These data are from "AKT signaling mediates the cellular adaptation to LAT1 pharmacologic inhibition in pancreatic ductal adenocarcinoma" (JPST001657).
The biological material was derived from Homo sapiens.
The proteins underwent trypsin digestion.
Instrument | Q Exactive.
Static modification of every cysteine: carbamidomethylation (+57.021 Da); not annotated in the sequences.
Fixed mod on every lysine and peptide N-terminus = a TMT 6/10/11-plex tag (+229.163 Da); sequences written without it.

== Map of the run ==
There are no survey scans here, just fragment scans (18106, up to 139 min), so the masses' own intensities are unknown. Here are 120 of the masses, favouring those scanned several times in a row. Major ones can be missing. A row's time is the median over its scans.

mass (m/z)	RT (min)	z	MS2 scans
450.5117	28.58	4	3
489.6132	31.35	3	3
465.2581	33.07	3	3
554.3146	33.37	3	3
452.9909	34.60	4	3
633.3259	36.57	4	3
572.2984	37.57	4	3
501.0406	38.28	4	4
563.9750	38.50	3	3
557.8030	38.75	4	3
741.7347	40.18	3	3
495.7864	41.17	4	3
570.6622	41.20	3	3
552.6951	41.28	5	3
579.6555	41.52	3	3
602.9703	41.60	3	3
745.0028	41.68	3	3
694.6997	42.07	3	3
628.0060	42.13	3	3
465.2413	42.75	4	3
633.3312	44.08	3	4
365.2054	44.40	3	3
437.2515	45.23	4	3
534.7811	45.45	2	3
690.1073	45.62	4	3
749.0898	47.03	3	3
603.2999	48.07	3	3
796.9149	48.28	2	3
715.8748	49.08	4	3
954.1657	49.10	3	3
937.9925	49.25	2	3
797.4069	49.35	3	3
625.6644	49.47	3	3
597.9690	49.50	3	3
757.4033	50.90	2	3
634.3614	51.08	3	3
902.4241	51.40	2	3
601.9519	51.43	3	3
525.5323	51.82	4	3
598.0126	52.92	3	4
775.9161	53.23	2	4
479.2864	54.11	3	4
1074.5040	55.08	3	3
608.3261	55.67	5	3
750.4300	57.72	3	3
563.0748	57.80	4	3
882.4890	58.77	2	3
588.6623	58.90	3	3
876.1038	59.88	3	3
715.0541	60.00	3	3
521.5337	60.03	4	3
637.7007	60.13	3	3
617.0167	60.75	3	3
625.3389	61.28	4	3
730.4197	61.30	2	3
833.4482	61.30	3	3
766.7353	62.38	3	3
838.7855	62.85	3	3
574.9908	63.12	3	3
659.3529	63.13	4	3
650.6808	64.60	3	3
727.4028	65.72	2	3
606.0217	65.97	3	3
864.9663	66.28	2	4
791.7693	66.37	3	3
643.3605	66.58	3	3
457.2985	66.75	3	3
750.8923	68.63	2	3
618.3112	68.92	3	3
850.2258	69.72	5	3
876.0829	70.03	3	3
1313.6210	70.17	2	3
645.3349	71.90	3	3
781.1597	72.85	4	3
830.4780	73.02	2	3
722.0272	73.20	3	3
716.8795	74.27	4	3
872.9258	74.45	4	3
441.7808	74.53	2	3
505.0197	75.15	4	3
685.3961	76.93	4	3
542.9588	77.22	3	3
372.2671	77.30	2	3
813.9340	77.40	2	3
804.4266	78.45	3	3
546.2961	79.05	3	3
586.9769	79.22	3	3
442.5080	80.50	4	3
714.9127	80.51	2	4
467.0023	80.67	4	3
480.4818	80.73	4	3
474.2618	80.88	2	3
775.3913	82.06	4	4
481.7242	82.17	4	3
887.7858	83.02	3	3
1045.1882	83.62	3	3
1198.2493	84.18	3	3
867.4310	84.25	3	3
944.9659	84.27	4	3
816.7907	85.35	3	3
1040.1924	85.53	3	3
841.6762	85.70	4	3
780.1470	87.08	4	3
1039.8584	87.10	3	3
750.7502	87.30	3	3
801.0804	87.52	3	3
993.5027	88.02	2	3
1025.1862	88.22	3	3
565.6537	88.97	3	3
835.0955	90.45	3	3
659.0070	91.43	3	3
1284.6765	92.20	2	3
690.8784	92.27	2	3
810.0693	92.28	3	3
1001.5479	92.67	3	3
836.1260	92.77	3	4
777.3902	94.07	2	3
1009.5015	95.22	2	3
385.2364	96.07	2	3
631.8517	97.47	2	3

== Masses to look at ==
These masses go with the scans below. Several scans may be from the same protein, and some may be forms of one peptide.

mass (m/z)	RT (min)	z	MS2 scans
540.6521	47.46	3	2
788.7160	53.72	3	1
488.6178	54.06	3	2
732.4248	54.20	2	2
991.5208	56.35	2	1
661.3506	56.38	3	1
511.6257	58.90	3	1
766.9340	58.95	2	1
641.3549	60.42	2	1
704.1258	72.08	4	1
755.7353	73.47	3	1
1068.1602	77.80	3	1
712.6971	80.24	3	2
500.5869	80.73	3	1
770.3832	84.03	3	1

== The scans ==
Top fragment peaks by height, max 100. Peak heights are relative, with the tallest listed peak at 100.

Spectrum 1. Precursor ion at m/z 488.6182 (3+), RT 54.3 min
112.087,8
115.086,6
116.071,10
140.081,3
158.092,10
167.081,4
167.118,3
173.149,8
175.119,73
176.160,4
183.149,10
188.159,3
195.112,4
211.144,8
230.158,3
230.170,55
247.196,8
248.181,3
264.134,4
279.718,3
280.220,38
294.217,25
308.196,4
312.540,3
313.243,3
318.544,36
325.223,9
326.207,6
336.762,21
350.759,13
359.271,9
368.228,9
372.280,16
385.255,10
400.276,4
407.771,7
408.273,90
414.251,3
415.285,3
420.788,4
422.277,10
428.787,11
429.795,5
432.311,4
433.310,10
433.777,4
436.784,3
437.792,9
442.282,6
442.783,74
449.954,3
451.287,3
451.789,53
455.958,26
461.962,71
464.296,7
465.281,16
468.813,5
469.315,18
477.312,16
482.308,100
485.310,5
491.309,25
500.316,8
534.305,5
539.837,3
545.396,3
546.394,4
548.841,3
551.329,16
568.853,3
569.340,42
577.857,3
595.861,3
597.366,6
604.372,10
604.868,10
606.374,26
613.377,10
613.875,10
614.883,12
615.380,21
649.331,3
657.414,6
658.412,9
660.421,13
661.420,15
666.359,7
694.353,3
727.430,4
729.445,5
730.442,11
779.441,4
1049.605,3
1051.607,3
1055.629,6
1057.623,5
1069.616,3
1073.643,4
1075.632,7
Identified fragments:
- y1, 175.119
- y3, 385.255
- y4, 482.308
- b1++, 294.217
- b2++, 350.759
- b3++, 408.273
- y1-NH3, 158.092
- y3-NH3, 368.228
- y4-H2O, 464.296
- y4-NH3, 465.281
- y5-H3PO4, 551.329
- y6-H3PO4, 666.359
- y7-H3PO4, 779.441
- b4-H3PO4++, 442.783
- b5-H3PO4++, 491.309
- b6-H3PO4++, 539.837
- parent-H3PO4+++, 455.958
- internal PPI, 308.196
- immonium R-NH3, 112.087
- tag ion, 230.170
Possible identities:
  KIDS(ph)PPIR - very strong, 99%
Protein: SLIT-ROBO Rho GTPase-activating protein 1 (SRGAP1, Q7Z6B7)

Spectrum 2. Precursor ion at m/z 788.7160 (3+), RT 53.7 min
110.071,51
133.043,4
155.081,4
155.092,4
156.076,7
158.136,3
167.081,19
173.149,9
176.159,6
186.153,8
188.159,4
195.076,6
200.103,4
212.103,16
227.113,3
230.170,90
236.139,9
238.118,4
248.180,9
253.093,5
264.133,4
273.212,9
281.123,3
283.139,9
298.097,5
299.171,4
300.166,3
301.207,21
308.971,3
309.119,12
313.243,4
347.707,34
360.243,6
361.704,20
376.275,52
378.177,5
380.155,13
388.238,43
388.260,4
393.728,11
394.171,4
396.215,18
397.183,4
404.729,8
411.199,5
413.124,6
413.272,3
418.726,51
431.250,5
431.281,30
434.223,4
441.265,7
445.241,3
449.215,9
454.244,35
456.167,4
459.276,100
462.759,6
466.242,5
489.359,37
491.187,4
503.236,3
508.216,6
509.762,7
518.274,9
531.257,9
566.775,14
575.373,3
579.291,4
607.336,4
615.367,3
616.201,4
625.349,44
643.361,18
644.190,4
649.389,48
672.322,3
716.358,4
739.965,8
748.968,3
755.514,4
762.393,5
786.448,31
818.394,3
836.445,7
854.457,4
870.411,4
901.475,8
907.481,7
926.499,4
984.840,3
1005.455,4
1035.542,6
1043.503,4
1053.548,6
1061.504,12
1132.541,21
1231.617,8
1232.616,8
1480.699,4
Identified fragments:
- y1, 376.275
- y2, 489.359
- y3, 649.389
- y4, 786.448
- y4++, 393.728
- y5, 901.475
- y6, 1061.504
- y6++, 531.257
- y7, 1132.541
- y7++, 566.775
- y8, 1231.617
- b1, 301.207
- b2, 388.238
- b3, 459.276
- b8, 1005.455
- y6-H2O, 1043.503
- b3-H2O, 441.265
- b5-H3PO4, 625.349
- b7-H3PO4, 836.445
- b8-H3PO4, 907.481
- b9-H3PO4, 1035.542
- b13-H3PO4, 1480.699
- a1, 273.212
- a2, 360.243
- a3, 431.281
- internal AQ, 200.103
- internal PN, 212.103
- internal DH, 253.093
- internal PNA, 283.139
- internal HC, 298.097
- internal AQV, 299.171
- internal PNAQ, 411.199
- internal CDH, 413.124
- immonium H, 110.071
- immonium C(cam), 133.043
- tag ion, 230.170
- y8 M+1, 1232.616
Possible identities:
  ASAPS(ph)PNAQVACDHCLK - very strong, 99%
Protein: E3 ubiquitin/ISG15 ligase TRIM25 (TRIM25, Q14258)

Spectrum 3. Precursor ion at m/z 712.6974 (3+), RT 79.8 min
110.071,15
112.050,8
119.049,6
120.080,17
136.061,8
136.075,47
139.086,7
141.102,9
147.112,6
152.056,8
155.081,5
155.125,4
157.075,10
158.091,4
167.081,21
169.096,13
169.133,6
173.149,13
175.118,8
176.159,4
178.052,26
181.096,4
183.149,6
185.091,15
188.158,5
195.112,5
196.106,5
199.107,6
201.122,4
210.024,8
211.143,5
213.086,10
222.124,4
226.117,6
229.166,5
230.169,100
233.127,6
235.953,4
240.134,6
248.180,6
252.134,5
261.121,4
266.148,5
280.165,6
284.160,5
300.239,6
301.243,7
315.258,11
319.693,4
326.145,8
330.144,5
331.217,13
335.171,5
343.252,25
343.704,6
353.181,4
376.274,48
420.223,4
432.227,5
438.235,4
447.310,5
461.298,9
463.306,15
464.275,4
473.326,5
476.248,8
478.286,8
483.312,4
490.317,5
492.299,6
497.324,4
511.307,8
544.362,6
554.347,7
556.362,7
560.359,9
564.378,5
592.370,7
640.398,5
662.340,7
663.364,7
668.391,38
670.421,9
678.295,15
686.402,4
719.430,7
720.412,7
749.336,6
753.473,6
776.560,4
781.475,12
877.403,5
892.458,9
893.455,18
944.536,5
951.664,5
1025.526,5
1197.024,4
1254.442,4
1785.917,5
Identified fragments: nothing assigned
Possible identities: unassigned

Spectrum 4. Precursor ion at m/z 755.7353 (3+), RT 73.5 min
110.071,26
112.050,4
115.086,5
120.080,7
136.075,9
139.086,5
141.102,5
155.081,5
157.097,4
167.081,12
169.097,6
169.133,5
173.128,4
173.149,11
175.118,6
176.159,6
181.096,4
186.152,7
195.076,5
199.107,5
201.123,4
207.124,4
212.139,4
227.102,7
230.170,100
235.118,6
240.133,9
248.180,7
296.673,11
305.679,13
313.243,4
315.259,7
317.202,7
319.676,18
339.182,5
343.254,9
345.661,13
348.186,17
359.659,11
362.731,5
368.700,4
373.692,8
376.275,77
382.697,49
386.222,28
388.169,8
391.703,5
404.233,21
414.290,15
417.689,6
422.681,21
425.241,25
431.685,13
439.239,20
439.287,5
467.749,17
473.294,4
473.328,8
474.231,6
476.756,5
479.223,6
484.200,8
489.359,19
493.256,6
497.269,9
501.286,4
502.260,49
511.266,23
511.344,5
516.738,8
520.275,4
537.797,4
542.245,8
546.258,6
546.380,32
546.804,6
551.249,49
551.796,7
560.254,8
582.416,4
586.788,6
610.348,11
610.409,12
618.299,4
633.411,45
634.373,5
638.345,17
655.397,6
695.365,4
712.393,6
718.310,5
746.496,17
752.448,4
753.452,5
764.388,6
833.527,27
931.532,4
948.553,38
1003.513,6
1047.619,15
Identified fragments:
- y1, 376.275
- y2, 489.359
- y3, 546.380
- y4, 633.411
- y5, 746.496
- y6, 833.527
- b1, 317.202
- b2, 404.233
- b3, 501.286
- b4, 638.345
- b4++, 319.676
- b5, 695.365
- b5++, 348.186
- b6++, 431.685
- b8++, 516.738
- b9++, 560.254
- b2-H2O, 386.222
- b5-H2O++, 339.182
- b6-H3PO4, 764.388
- b6-H3PO4++, 382.697
- b6-H2O++, 422.681
- b7-H3PO4++, 439.239
- b7-H2O++, 479.223
- b8-H3PO4++, 467.749
- b9-H3PO4++, 511.266
- b9-H2O++, 551.249
- a3, 473.294
- a4, 610.348
- internal SL-CO, 173.128
- internal SL, 201.123
- internal PH-CO, 207.124
- internal PH, 235.118
- immonium H, 110.071
- tag ion, 230.170
Possible identities:
  SSPHGS(ph)LGSVVNSLSGLK picked at isotope +1 - very strong, 98%
Protein: DENN domain-containing protein 4C (DENND4C, Q5VZ89)

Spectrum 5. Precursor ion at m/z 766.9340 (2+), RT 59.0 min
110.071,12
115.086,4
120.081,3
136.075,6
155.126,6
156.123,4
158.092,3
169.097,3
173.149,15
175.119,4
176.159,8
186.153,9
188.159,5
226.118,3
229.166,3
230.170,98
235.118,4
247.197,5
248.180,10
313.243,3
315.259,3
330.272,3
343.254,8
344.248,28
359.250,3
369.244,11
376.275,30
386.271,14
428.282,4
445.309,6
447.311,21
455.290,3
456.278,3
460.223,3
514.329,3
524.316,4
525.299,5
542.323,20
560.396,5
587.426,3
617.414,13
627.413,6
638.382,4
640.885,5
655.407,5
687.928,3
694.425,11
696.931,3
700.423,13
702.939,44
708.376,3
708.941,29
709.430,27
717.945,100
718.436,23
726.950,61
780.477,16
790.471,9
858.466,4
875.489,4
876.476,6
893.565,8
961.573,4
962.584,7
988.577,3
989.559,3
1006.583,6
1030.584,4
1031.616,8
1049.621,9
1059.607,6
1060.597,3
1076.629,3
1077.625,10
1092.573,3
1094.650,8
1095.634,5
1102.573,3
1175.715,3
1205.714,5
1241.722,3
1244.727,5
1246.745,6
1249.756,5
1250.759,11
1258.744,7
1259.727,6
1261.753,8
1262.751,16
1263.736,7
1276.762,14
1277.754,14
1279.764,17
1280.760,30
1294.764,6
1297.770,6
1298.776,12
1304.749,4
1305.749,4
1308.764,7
Identified fragments:
- y1, 376.275
- y2, 447.311
- y3, 560.396
- y4, 617.414
- y5, 780.477
- y6, 893.565
- b1, 386.271
- y1-NH3, 359.250
- y7-H3PO4, 962.584
- y8-H3PO4, 1049.621
- b2-H2O, 455.290
- b2-NH3, 456.278
- b3-H3PO4, 542.323
- b4-H3PO4, 655.407
- b6-H3PO4, 875.489
- b7-H3PO4, 988.577
- b8-H3PO4, 1059.607
- a2, 445.309
- parent-H3PO4++, 717.945
- immonium Y, 136.075
- tag ion, 230.170
Possible identities:
  RSS(ph)LYGIAK - strong, 95%
Protein: DENN domain-containing protein 4C (DENND4C, Q5VZ89)

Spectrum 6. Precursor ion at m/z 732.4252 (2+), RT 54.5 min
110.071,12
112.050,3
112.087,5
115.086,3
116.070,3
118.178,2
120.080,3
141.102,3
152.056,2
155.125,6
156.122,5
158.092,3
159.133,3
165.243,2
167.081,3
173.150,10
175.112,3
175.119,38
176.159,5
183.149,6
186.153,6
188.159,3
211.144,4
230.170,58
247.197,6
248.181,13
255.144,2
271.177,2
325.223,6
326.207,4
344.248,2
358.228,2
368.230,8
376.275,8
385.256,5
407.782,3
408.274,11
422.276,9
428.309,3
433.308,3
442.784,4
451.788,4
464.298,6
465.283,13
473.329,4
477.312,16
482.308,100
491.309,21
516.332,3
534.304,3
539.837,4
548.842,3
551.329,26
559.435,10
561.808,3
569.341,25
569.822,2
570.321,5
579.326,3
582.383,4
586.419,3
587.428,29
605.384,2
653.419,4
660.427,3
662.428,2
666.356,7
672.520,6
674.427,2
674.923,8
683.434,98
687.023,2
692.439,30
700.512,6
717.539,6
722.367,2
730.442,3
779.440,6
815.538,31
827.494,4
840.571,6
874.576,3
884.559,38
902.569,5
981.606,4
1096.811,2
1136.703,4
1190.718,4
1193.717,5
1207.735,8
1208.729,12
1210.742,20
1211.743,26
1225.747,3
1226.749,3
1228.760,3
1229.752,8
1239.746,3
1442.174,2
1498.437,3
The same neutral mass as scan 1, in a different charge state and at about the same time. The peaks in common include scan 1's y1, y3 and y4.
Identified fragments:
- y1, 175.119
- y3, 385.256
- y4, 482.308
- b1, 587.428
- b2, 700.512
- b3, 815.538
- y1-NH3, 158.092
- y2-NH3, 271.177
- y3-NH3, 368.230
- y4-H2O, 464.298
- y4-NH3, 465.283
- y5-H3PO4, 551.329
- y6-H3PO4, 666.356
- y7-H3PO4, 779.440
- b4-H3PO4, 884.559
- b4-H3PO4++, 442.784
- b5-H3PO4, 981.606
- b5-H3PO4++, 491.309
- b6-H3PO4++, 539.837
- a1, 559.435
- a2, 672.520
- parent-H3PO4++, 683.434
- internal PI-CO, 183.149
- internal PI, 211.144
- immonium R-NH3, 112.087
- tag ion, 230.170
Possible identities:
  KIDS(ph)PPIR - very strong, 99%
Protein: SLIT-ROBO Rho GTPase-activating protein 1 (SRGAP1, Q7Z6B7)

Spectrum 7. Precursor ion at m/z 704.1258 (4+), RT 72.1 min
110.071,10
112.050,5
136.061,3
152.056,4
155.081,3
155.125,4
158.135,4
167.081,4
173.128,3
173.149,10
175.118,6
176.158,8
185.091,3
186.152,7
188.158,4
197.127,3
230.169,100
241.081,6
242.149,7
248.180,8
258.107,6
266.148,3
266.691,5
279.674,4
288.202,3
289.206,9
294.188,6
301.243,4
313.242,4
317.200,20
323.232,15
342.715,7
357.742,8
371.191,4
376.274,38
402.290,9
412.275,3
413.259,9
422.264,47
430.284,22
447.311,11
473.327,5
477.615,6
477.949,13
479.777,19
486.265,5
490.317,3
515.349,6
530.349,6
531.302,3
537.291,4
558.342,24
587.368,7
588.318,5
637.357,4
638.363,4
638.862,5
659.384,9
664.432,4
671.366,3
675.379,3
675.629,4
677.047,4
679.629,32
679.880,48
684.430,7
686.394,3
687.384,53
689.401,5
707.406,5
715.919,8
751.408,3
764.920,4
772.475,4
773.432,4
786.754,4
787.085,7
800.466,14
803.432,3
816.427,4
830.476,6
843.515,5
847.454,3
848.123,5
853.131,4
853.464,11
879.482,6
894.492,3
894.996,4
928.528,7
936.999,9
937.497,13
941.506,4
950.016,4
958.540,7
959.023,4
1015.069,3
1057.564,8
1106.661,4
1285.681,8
Identified fragments:
- y1, 376.274
- y2++, 266.691
- y3++, 323.232
- b1, 317.200
- b2, 430.284
- b3, 558.342
- b4, 687.384
- b5, 800.466
- b6, 928.528
- b7, 1057.564
- b9, 1285.681
- b11++, 879.482
- b12++, 936.999
- y2-NH3, 515.349
- y4-H3PO4++, 357.742
- y5-H3PO4, 843.515
- y5-H3PO4++, 422.264
- y6-H3PO4, 958.540
- y6-H3PO4++, 479.777
- y7-H3PO4++, 537.291
- y8-H3PO4++, 715.919
- y9-H3PO4++, 773.432
- y11-H3PO4++, 894.492
- y13-H3PO4++, 1015.069
- b2-H2O, 412.275
- a1, 289.206
- a2, 402.290
- a3, 530.349
- a4, 659.384
- a5, 772.475
- parent-H3PO4++++, 679.629
- internal IQ, 242.149
- internal QE, 258.107
- internal IQE, 371.191
- internal DKD, 588.318
- tag ion, 230.169
- parent-H3PO4++++ M+1, 679.880
- y11-H3PO4++ M+1, 894.996
- b12++ M+1, 937.497
Possible identities:
  SIQEIQELDKDDES(ph)LRK - very strong, 99%
Protein: Rho GDP-dissociation inhibitor 1 (ARHGDIA, P52565)

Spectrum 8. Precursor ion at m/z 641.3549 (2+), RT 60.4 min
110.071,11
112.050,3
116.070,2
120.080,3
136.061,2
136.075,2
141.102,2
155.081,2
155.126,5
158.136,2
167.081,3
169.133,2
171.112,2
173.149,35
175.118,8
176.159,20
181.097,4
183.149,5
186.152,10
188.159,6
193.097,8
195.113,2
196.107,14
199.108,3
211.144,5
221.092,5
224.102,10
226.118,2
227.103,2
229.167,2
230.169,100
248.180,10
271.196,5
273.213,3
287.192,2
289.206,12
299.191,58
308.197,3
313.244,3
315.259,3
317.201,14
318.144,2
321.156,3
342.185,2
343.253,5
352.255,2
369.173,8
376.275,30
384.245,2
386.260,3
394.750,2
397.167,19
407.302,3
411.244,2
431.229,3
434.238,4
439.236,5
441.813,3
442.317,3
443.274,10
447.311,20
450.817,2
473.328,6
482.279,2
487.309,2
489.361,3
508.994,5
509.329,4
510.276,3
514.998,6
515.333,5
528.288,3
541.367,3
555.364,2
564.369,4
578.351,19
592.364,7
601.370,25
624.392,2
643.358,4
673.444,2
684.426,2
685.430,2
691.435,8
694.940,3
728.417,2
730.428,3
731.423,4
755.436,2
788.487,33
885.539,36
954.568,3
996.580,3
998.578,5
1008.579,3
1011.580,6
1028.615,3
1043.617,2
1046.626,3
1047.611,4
Identified fragments:
- y1, 376.275
- y2, 447.311
- y3, 578.351
- y4, 691.435
- y5, 788.487
- y5++, 394.750
- y6, 885.539
- y6++, 443.274
- b1, 397.167
- a1, 369.173
- parent-H3PO4++, 592.364
- internal PPL, 308.197
- internal PLM, 342.185
- internal PPLM, 439.236
- internal PPLMA, 510.276
- tag ion, 230.169
Possible identities:
  S(ph)PPLMAK - very strong, 99%
Protein: DENN domain-containing protein 4C (DENND4C, Q5VZ89)

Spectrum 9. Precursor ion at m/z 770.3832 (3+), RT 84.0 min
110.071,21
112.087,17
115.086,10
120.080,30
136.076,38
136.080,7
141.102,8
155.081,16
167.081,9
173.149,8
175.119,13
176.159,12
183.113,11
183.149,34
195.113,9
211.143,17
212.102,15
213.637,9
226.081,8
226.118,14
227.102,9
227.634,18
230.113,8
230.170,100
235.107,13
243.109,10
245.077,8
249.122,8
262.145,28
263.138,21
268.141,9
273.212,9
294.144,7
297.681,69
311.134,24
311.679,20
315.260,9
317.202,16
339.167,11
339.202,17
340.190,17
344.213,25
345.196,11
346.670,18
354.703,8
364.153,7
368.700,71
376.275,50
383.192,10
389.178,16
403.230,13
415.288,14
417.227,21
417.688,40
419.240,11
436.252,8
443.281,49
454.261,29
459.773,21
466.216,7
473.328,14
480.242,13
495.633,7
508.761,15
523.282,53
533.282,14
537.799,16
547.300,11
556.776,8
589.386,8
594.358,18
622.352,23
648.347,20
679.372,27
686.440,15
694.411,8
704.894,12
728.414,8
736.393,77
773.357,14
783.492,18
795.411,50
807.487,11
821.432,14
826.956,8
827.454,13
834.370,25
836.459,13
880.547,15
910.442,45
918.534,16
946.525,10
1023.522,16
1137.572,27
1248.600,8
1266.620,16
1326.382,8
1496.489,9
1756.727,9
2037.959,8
Identified fragments:
- y2, 263.138
- y3, 419.240
- y4, 547.300
- y5, 648.347
- y6, 795.411
- y7, 910.442
- y8, 1023.522
- y9, 1137.572
- b1, 317.202
- b2, 454.261
- b2++, 227.634
- b3++, 311.134
- b5++, 389.178
- b6, 834.370
- b6++, 417.688
- b7++, 466.216
- y10-NH3, 1248.600
- b2-H2O, 436.252
- b3-H3PO4, 523.282
- b3-H3PO4++, 262.145
- b4-H3PO4, 622.352
- b4-H3PO4++, 311.679
- b5-H3PO4, 679.372
- b5-H3PO4++, 340.190
- b6-H3PO4, 736.393
- b6-H3PO4++, 368.700
- b7-H3PO4++, 417.227
- b8-H3PO4, 946.525
- b9-H3PO4++, 537.799
- internal GP, 155.081
- internal PL-CO, 183.149
- internal PL, 211.143
- internal GGP, 212.102
- internal TQ, 230.113
- internal QN, 243.109
- internal FT, 249.122
- internal PLQ, 339.202
- internal DFT, 364.153
- internal FTQR, 533.282
- immonium H, 110.071
- immonium R-NH3, 112.087
- immonium F, 120.080
- tag ion, 230.170
Possible identities:
  SHS(ph)VGGPLQNIDFTQRPF - very strong, 99%
Protein: DENN domain-containing protein 4C (DENND4C, Q5VZ89)

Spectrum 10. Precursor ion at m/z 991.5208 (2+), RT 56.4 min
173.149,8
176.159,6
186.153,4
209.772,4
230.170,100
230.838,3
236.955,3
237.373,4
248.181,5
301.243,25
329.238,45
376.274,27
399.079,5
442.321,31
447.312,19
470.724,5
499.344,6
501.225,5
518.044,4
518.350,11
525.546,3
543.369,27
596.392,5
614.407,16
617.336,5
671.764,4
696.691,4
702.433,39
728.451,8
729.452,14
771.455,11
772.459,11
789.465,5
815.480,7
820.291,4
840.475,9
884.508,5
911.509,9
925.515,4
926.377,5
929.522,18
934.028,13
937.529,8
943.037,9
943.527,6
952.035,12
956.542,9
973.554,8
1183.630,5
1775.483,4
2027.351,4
Identified fragments:
- y1, 376.274
- y2, 447.312
- y3, 518.350
- y5, 702.433
- y6, 789.465
- b1, 329.238
- b2, 442.321
- b3, 543.369
- b4, 614.407
- b5, 728.451
- b6, 815.480
- b7, 929.522
- y6-H2O, 771.455
- b4-H2O, 596.392
- b7-H2O, 911.509
- a1, 301.243
- tag ion, 230.170
Possible identities:
  VLTANSNPS(ph)SPSAAK - weak, 60%
  VLTANSNPSS(ph)PSAAK - very weak, 35%
Protein: MRG/MORF4L-binding protein (MRGBP, Q9NV56)

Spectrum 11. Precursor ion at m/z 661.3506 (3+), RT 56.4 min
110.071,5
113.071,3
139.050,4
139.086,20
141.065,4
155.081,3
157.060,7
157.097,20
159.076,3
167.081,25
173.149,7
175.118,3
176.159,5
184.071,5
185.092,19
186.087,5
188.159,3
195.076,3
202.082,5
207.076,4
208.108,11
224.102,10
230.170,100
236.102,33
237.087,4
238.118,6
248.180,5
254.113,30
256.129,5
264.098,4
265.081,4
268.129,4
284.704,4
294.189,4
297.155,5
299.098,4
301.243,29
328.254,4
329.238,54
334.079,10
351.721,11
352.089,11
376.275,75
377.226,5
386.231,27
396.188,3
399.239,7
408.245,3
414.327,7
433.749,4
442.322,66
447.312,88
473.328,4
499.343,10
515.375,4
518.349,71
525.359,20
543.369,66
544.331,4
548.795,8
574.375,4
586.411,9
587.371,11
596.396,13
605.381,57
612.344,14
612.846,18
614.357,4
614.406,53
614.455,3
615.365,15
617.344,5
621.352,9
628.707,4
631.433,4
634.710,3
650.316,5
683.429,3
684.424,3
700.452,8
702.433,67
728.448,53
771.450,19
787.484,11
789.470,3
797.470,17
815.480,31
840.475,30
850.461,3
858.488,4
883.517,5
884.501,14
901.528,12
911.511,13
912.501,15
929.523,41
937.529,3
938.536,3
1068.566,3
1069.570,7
Identified fragments:
- y1, 376.275
- y2, 447.312
- y3, 518.349
- y4, 605.381
- y5, 702.433
- y5++, 351.721
- b1, 329.238
- b2, 442.322
- b3, 543.369
- b4, 614.406
- b5, 728.448
- b6, 815.480
- b7, 929.523
- y4-H2O, 587.371
- y4-H2O++, 294.189
- y5-H2O, 684.424
- y6-H3PO4, 771.450
- y6-H3PO4++, 386.231
- y7-H3PO4, 858.488
- b3-H2O, 525.359
- b4-H2O, 596.396
- b6-H2O, 797.470
- b7-H2O, 911.511
- b7-NH3, 912.501
- a1, 301.243
- a2, 414.327
- a3, 515.375
- a4, 586.411
- a5, 700.452
- a6, 787.484
- a7, 901.528
- internal SA-H2O, 141.065
- internal PS-CO, 157.097
- internal SA, 159.076
- internal PS-H2O, 167.081
- internal NS-H2O, 184.071
- internal PS, 185.092
- internal AN, 186.087
- internal NS, 202.082
- internal PSA-H2O, 238.118
- internal PSA, 256.129
- internal PSS(ph)-H2O, 334.079
- internal PSS(ph), 352.089
- tag ion, 230.170
Possible identities:
  VLTANSNPSS(ph)PSAAK - strong, 90%
  VLTANSNPS(ph)SPSAAK - very weak, 5%
Protein: MRG/MORF4L-binding protein (MRGBP, Q9NV56)

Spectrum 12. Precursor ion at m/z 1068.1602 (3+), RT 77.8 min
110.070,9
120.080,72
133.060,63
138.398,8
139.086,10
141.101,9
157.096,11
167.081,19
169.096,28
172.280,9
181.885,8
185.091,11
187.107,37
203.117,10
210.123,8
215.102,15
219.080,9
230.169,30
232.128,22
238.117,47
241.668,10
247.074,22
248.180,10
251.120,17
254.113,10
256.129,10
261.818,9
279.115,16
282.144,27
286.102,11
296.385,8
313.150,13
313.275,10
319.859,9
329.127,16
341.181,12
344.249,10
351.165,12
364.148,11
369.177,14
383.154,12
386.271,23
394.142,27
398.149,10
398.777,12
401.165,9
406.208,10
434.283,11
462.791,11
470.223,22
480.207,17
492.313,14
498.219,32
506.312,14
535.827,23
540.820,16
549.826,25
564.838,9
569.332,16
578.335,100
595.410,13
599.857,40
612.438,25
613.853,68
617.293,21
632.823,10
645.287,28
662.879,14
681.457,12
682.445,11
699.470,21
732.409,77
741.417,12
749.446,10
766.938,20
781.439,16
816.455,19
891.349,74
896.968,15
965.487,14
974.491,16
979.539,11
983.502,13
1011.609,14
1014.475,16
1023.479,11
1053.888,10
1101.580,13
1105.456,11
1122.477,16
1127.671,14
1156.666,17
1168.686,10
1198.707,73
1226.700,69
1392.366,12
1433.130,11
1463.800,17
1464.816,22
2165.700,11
Identified fragments:
- y1, 133.060
- y2, 232.128
- b1, 386.271
- b3, 612.438
- b4, 699.470
- b6++, 434.283
- b7++, 462.791
- b8, 1011.609
- b8++, 506.312
- b9++, 549.826
- b10++, 578.335
- b11, 1226.700
- b11++, 613.853
- y2-NH3, 215.102
- b2-NH3++, 241.668
- b3-NH3, 595.410
- b4-H2O, 681.457
- b4-NH3, 682.445
- b9-H2O++, 540.820
- b10-H2O++, 569.332
- b14-H3PO4, 1463.800
- b14-H3PO4++, 732.409
- b16-H3PO4++, 816.455
- b19-H3PO4++, 983.502
- b19-H2O++, 1023.479
- a11, 1198.707
- internal SPA-H2O, 238.117
- internal SPA, 256.129
- internal SPP, 282.144
- internal SPAG, 313.150
- internal PAC, 329.127
- internal SEF, 364.148
- internal SSPP, 369.177
- internal PSSE, 401.165
- internal PPSSE, 498.219
- internal PPSSEF, 645.287
- immonium F, 120.080
- tag ion, 230.169
- b14-H3PO4 M+1, 1464.816
Possible identities:
  RLLSPAGSSGAPAS(ph)PACSSPPSSEFM(ox)DVN picked at isotope +1 - moderate, 70%
  RLLSPAGSSGAPASPACSS(ph)PPSSEFM(ox)DVN picked at isotope +1 - very weak, 20%
Protein: Ubiquitin carboxyl-terminal hydrolase 11 (USP11, P51784)

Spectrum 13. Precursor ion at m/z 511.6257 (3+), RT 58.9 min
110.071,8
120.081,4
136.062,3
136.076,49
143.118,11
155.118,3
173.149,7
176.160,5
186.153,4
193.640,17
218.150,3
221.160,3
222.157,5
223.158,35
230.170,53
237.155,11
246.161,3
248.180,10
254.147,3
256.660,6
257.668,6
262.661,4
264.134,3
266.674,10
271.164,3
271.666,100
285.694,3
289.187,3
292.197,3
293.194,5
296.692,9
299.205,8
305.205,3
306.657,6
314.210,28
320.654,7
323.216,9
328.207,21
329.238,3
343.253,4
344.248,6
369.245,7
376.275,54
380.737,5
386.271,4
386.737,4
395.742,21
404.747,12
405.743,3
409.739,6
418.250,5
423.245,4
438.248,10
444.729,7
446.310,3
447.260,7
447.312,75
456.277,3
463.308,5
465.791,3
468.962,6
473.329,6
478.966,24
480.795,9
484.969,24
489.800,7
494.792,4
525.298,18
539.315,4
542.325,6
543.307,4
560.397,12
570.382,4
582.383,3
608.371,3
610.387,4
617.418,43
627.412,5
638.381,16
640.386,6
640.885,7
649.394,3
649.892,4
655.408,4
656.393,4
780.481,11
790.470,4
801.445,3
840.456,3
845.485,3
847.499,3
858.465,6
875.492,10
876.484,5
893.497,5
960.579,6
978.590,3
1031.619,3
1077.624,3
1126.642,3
Same neutral mass as scan 5, at another charge and at about the same time. Shared peaks include that scan's b1, y1, y2, y3, y4 and y5.
Identified fragments:
- y1, 376.275
- y2, 447.312
- y3, 560.397
- y4, 617.418
- y5, 780.481
- b1, 386.271
- b1++, 193.640
- b2++, 237.155
- b3++, 320.654
- b2-NH3, 456.277
- b3-H3PO4, 542.325
- b3-H3PO4++, 271.666
- b4-H3PO4, 655.408
- b4-H3PO4++, 328.207
- b5-H3PO4++, 409.739
- b6-H3PO4, 875.492
- b6-H3PO4++, 438.248
- b7-H3PO4++, 494.792
- parent-H3PO4+++, 478.966
- internal LYGI, 447.260
- immonium Y, 136.076
- tag ion, 230.170
Possible identities:
  RSS(ph)LYGIAK - very strong, 98%
Protein: DENN domain-containing protein 4C (DENND4C, Q5VZ89)

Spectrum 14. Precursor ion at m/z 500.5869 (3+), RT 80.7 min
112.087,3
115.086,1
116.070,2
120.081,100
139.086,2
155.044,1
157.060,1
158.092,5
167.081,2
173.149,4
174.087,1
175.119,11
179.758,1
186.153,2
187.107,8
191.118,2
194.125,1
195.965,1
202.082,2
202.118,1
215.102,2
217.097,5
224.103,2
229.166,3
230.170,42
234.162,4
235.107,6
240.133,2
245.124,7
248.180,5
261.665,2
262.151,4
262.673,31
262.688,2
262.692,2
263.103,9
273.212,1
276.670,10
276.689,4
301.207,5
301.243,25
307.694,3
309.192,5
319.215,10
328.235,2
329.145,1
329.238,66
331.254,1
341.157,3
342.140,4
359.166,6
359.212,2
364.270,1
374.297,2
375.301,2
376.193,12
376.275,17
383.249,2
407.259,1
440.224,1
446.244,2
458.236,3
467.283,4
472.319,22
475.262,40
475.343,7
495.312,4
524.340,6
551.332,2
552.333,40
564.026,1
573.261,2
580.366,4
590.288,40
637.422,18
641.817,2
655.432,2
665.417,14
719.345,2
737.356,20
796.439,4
Identified fragments:
- y1, 175.119
- y2, 262.151
- y3, 376.193
- y4, 475.262
- y5, 590.288
- y6, 737.356
- b1, 329.238
- y1-NH3, 158.092
- y2-NH3, 245.124
- y3-NH3, 359.166
- y4-NH3, 458.236
- y5-NH3, 573.261
- y6-H2O, 719.345
- b3-H3PO4, 495.312
- b4-H3PO4, 552.333
- b5-H3PO4, 665.417
- a1, 301.243
- internal NS-CO, 174.087
- internal DV-CO, 187.107
- internal NS, 202.082
- internal DV, 215.102
- internal FD-CO, 235.107
- internal FD, 263.103
- internal DVN, 329.145
- immonium R-NH3, 112.087
- immonium F, 120.081
- tag ion, 230.170
Possible identities:
  VPS(ph)GIFDVNSR - very strong, 99%
Protein: DENN domain-containing protein 4C (DENND4C, Q5VZ89)

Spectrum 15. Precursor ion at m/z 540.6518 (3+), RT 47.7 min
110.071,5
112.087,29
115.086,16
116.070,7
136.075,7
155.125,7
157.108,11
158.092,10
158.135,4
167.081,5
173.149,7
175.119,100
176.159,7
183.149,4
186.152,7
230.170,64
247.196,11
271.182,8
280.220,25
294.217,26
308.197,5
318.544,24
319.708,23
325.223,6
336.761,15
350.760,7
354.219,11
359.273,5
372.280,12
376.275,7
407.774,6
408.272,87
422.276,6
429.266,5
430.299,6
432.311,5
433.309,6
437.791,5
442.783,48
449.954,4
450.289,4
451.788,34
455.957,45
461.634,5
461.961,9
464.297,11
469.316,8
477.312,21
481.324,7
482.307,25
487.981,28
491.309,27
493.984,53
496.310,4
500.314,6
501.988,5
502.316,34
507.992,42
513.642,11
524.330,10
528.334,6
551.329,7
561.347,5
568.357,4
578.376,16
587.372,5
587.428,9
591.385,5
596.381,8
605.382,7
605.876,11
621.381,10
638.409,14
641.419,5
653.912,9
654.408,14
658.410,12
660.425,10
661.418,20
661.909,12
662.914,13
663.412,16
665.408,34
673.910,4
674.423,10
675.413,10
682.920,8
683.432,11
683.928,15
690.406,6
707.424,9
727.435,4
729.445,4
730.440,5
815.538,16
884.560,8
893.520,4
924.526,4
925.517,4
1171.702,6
Against scan 6, this peptide measures about 156.10 Da heavier. The peaks in common include scan 6's b1, b3 and y1. Moved by the same mass: scan 6's y4 to 638.409 (y5 here).
Identified fragments:
- y1, 175.119
- y4++, 271.182
- y5, 638.409
- y5++, 319.708
- b1, 587.428
- b1++, 294.217
- b2++, 350.760
- b3, 815.538
- b3++, 408.272
- y1-H2O, 157.108
- y1-NH3, 158.092
- y4-NH3, 524.330
- y5-NH3, 621.381
- y6-H3PO4, 707.424
- y6-H3PO4++, 354.219
- b4-H3PO4, 884.560
- b4-H3PO4++, 442.783
- b5-H3PO4++, 491.309
- b7-H3PO4++, 596.381
- b8-H3PO4++, 674.423
- parent-H3PO4+++, 507.992
- internal PPI, 308.197
- internal PPIR, 464.297
- immonium R-NH3, 112.087
- tag ion, 230.170
Possible identities:
  KIDS(ph)PPIRR - very strong, 99%
Protein: SLIT-ROBO Rho GTPase-activating protein 1 (SRGAP1, Q7Z6B7)

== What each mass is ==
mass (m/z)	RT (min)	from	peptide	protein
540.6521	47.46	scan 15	KIDS(ph)PPIRR	SRGAP1
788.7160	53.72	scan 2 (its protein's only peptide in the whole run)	ASAPS(ph)PNAQVACDHCLK	TRIM25 (rests on one peptide)
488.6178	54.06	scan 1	KIDS(ph)PPIR	SRGAP1
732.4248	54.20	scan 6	KIDS(ph)PPIR	SRGAP1
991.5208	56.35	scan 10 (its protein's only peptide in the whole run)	VLTANSNPS(ph)SPSAAK (site uncertain)	MRGBP (rests on one peptide)
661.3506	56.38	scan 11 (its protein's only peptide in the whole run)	VLTANSNPSS(ph)PSAAK (site uncertain)	MRGBP (rests on one peptide)
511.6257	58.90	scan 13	RSS(ph)LYGIAK	DENND4C
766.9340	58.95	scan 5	RSS(ph)LYGIAK	DENND4C
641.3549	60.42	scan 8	S(ph)PPLMAK	DENND4C
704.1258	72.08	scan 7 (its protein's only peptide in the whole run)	SIQEIQELDKDDES(ph)LRK	ARHGDIA (rests on one peptide)
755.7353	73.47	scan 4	SSPHGS(ph)LGSVVNSLSGLK picked at isotope +1	DENND4C
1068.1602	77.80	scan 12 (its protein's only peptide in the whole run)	RLLSPAGSSGAPAS(ph)PACSSPPSSEFM(ox)DVN picked at isotope +1 (site uncertain)	USP11 (rests on one peptide)
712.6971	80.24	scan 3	not assigned	-
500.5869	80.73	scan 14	VPS(ph)GIFDVNSR	DENND4C
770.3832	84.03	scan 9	SHS(ph)VGGPLQNIDFTQRPF	DENND4C

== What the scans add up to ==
- Scans 1, 6 and 15: 2 peptides of SLIT-ROBO Rho GTPase-activating protein 1 (SRGAP1, Q7Z6B7). These scans cover residues 929-937 of its 1085 residues.
- Scans 4, 5, 8, 9, 13 and 14: 5 peptides of DENN domain-containing protein 4C (DENND4C, Q5VZ89). These scans cover residues 741-747, 987-997, 1182-1190, 1332-1349 and 1638-1655 of its 1909 residues.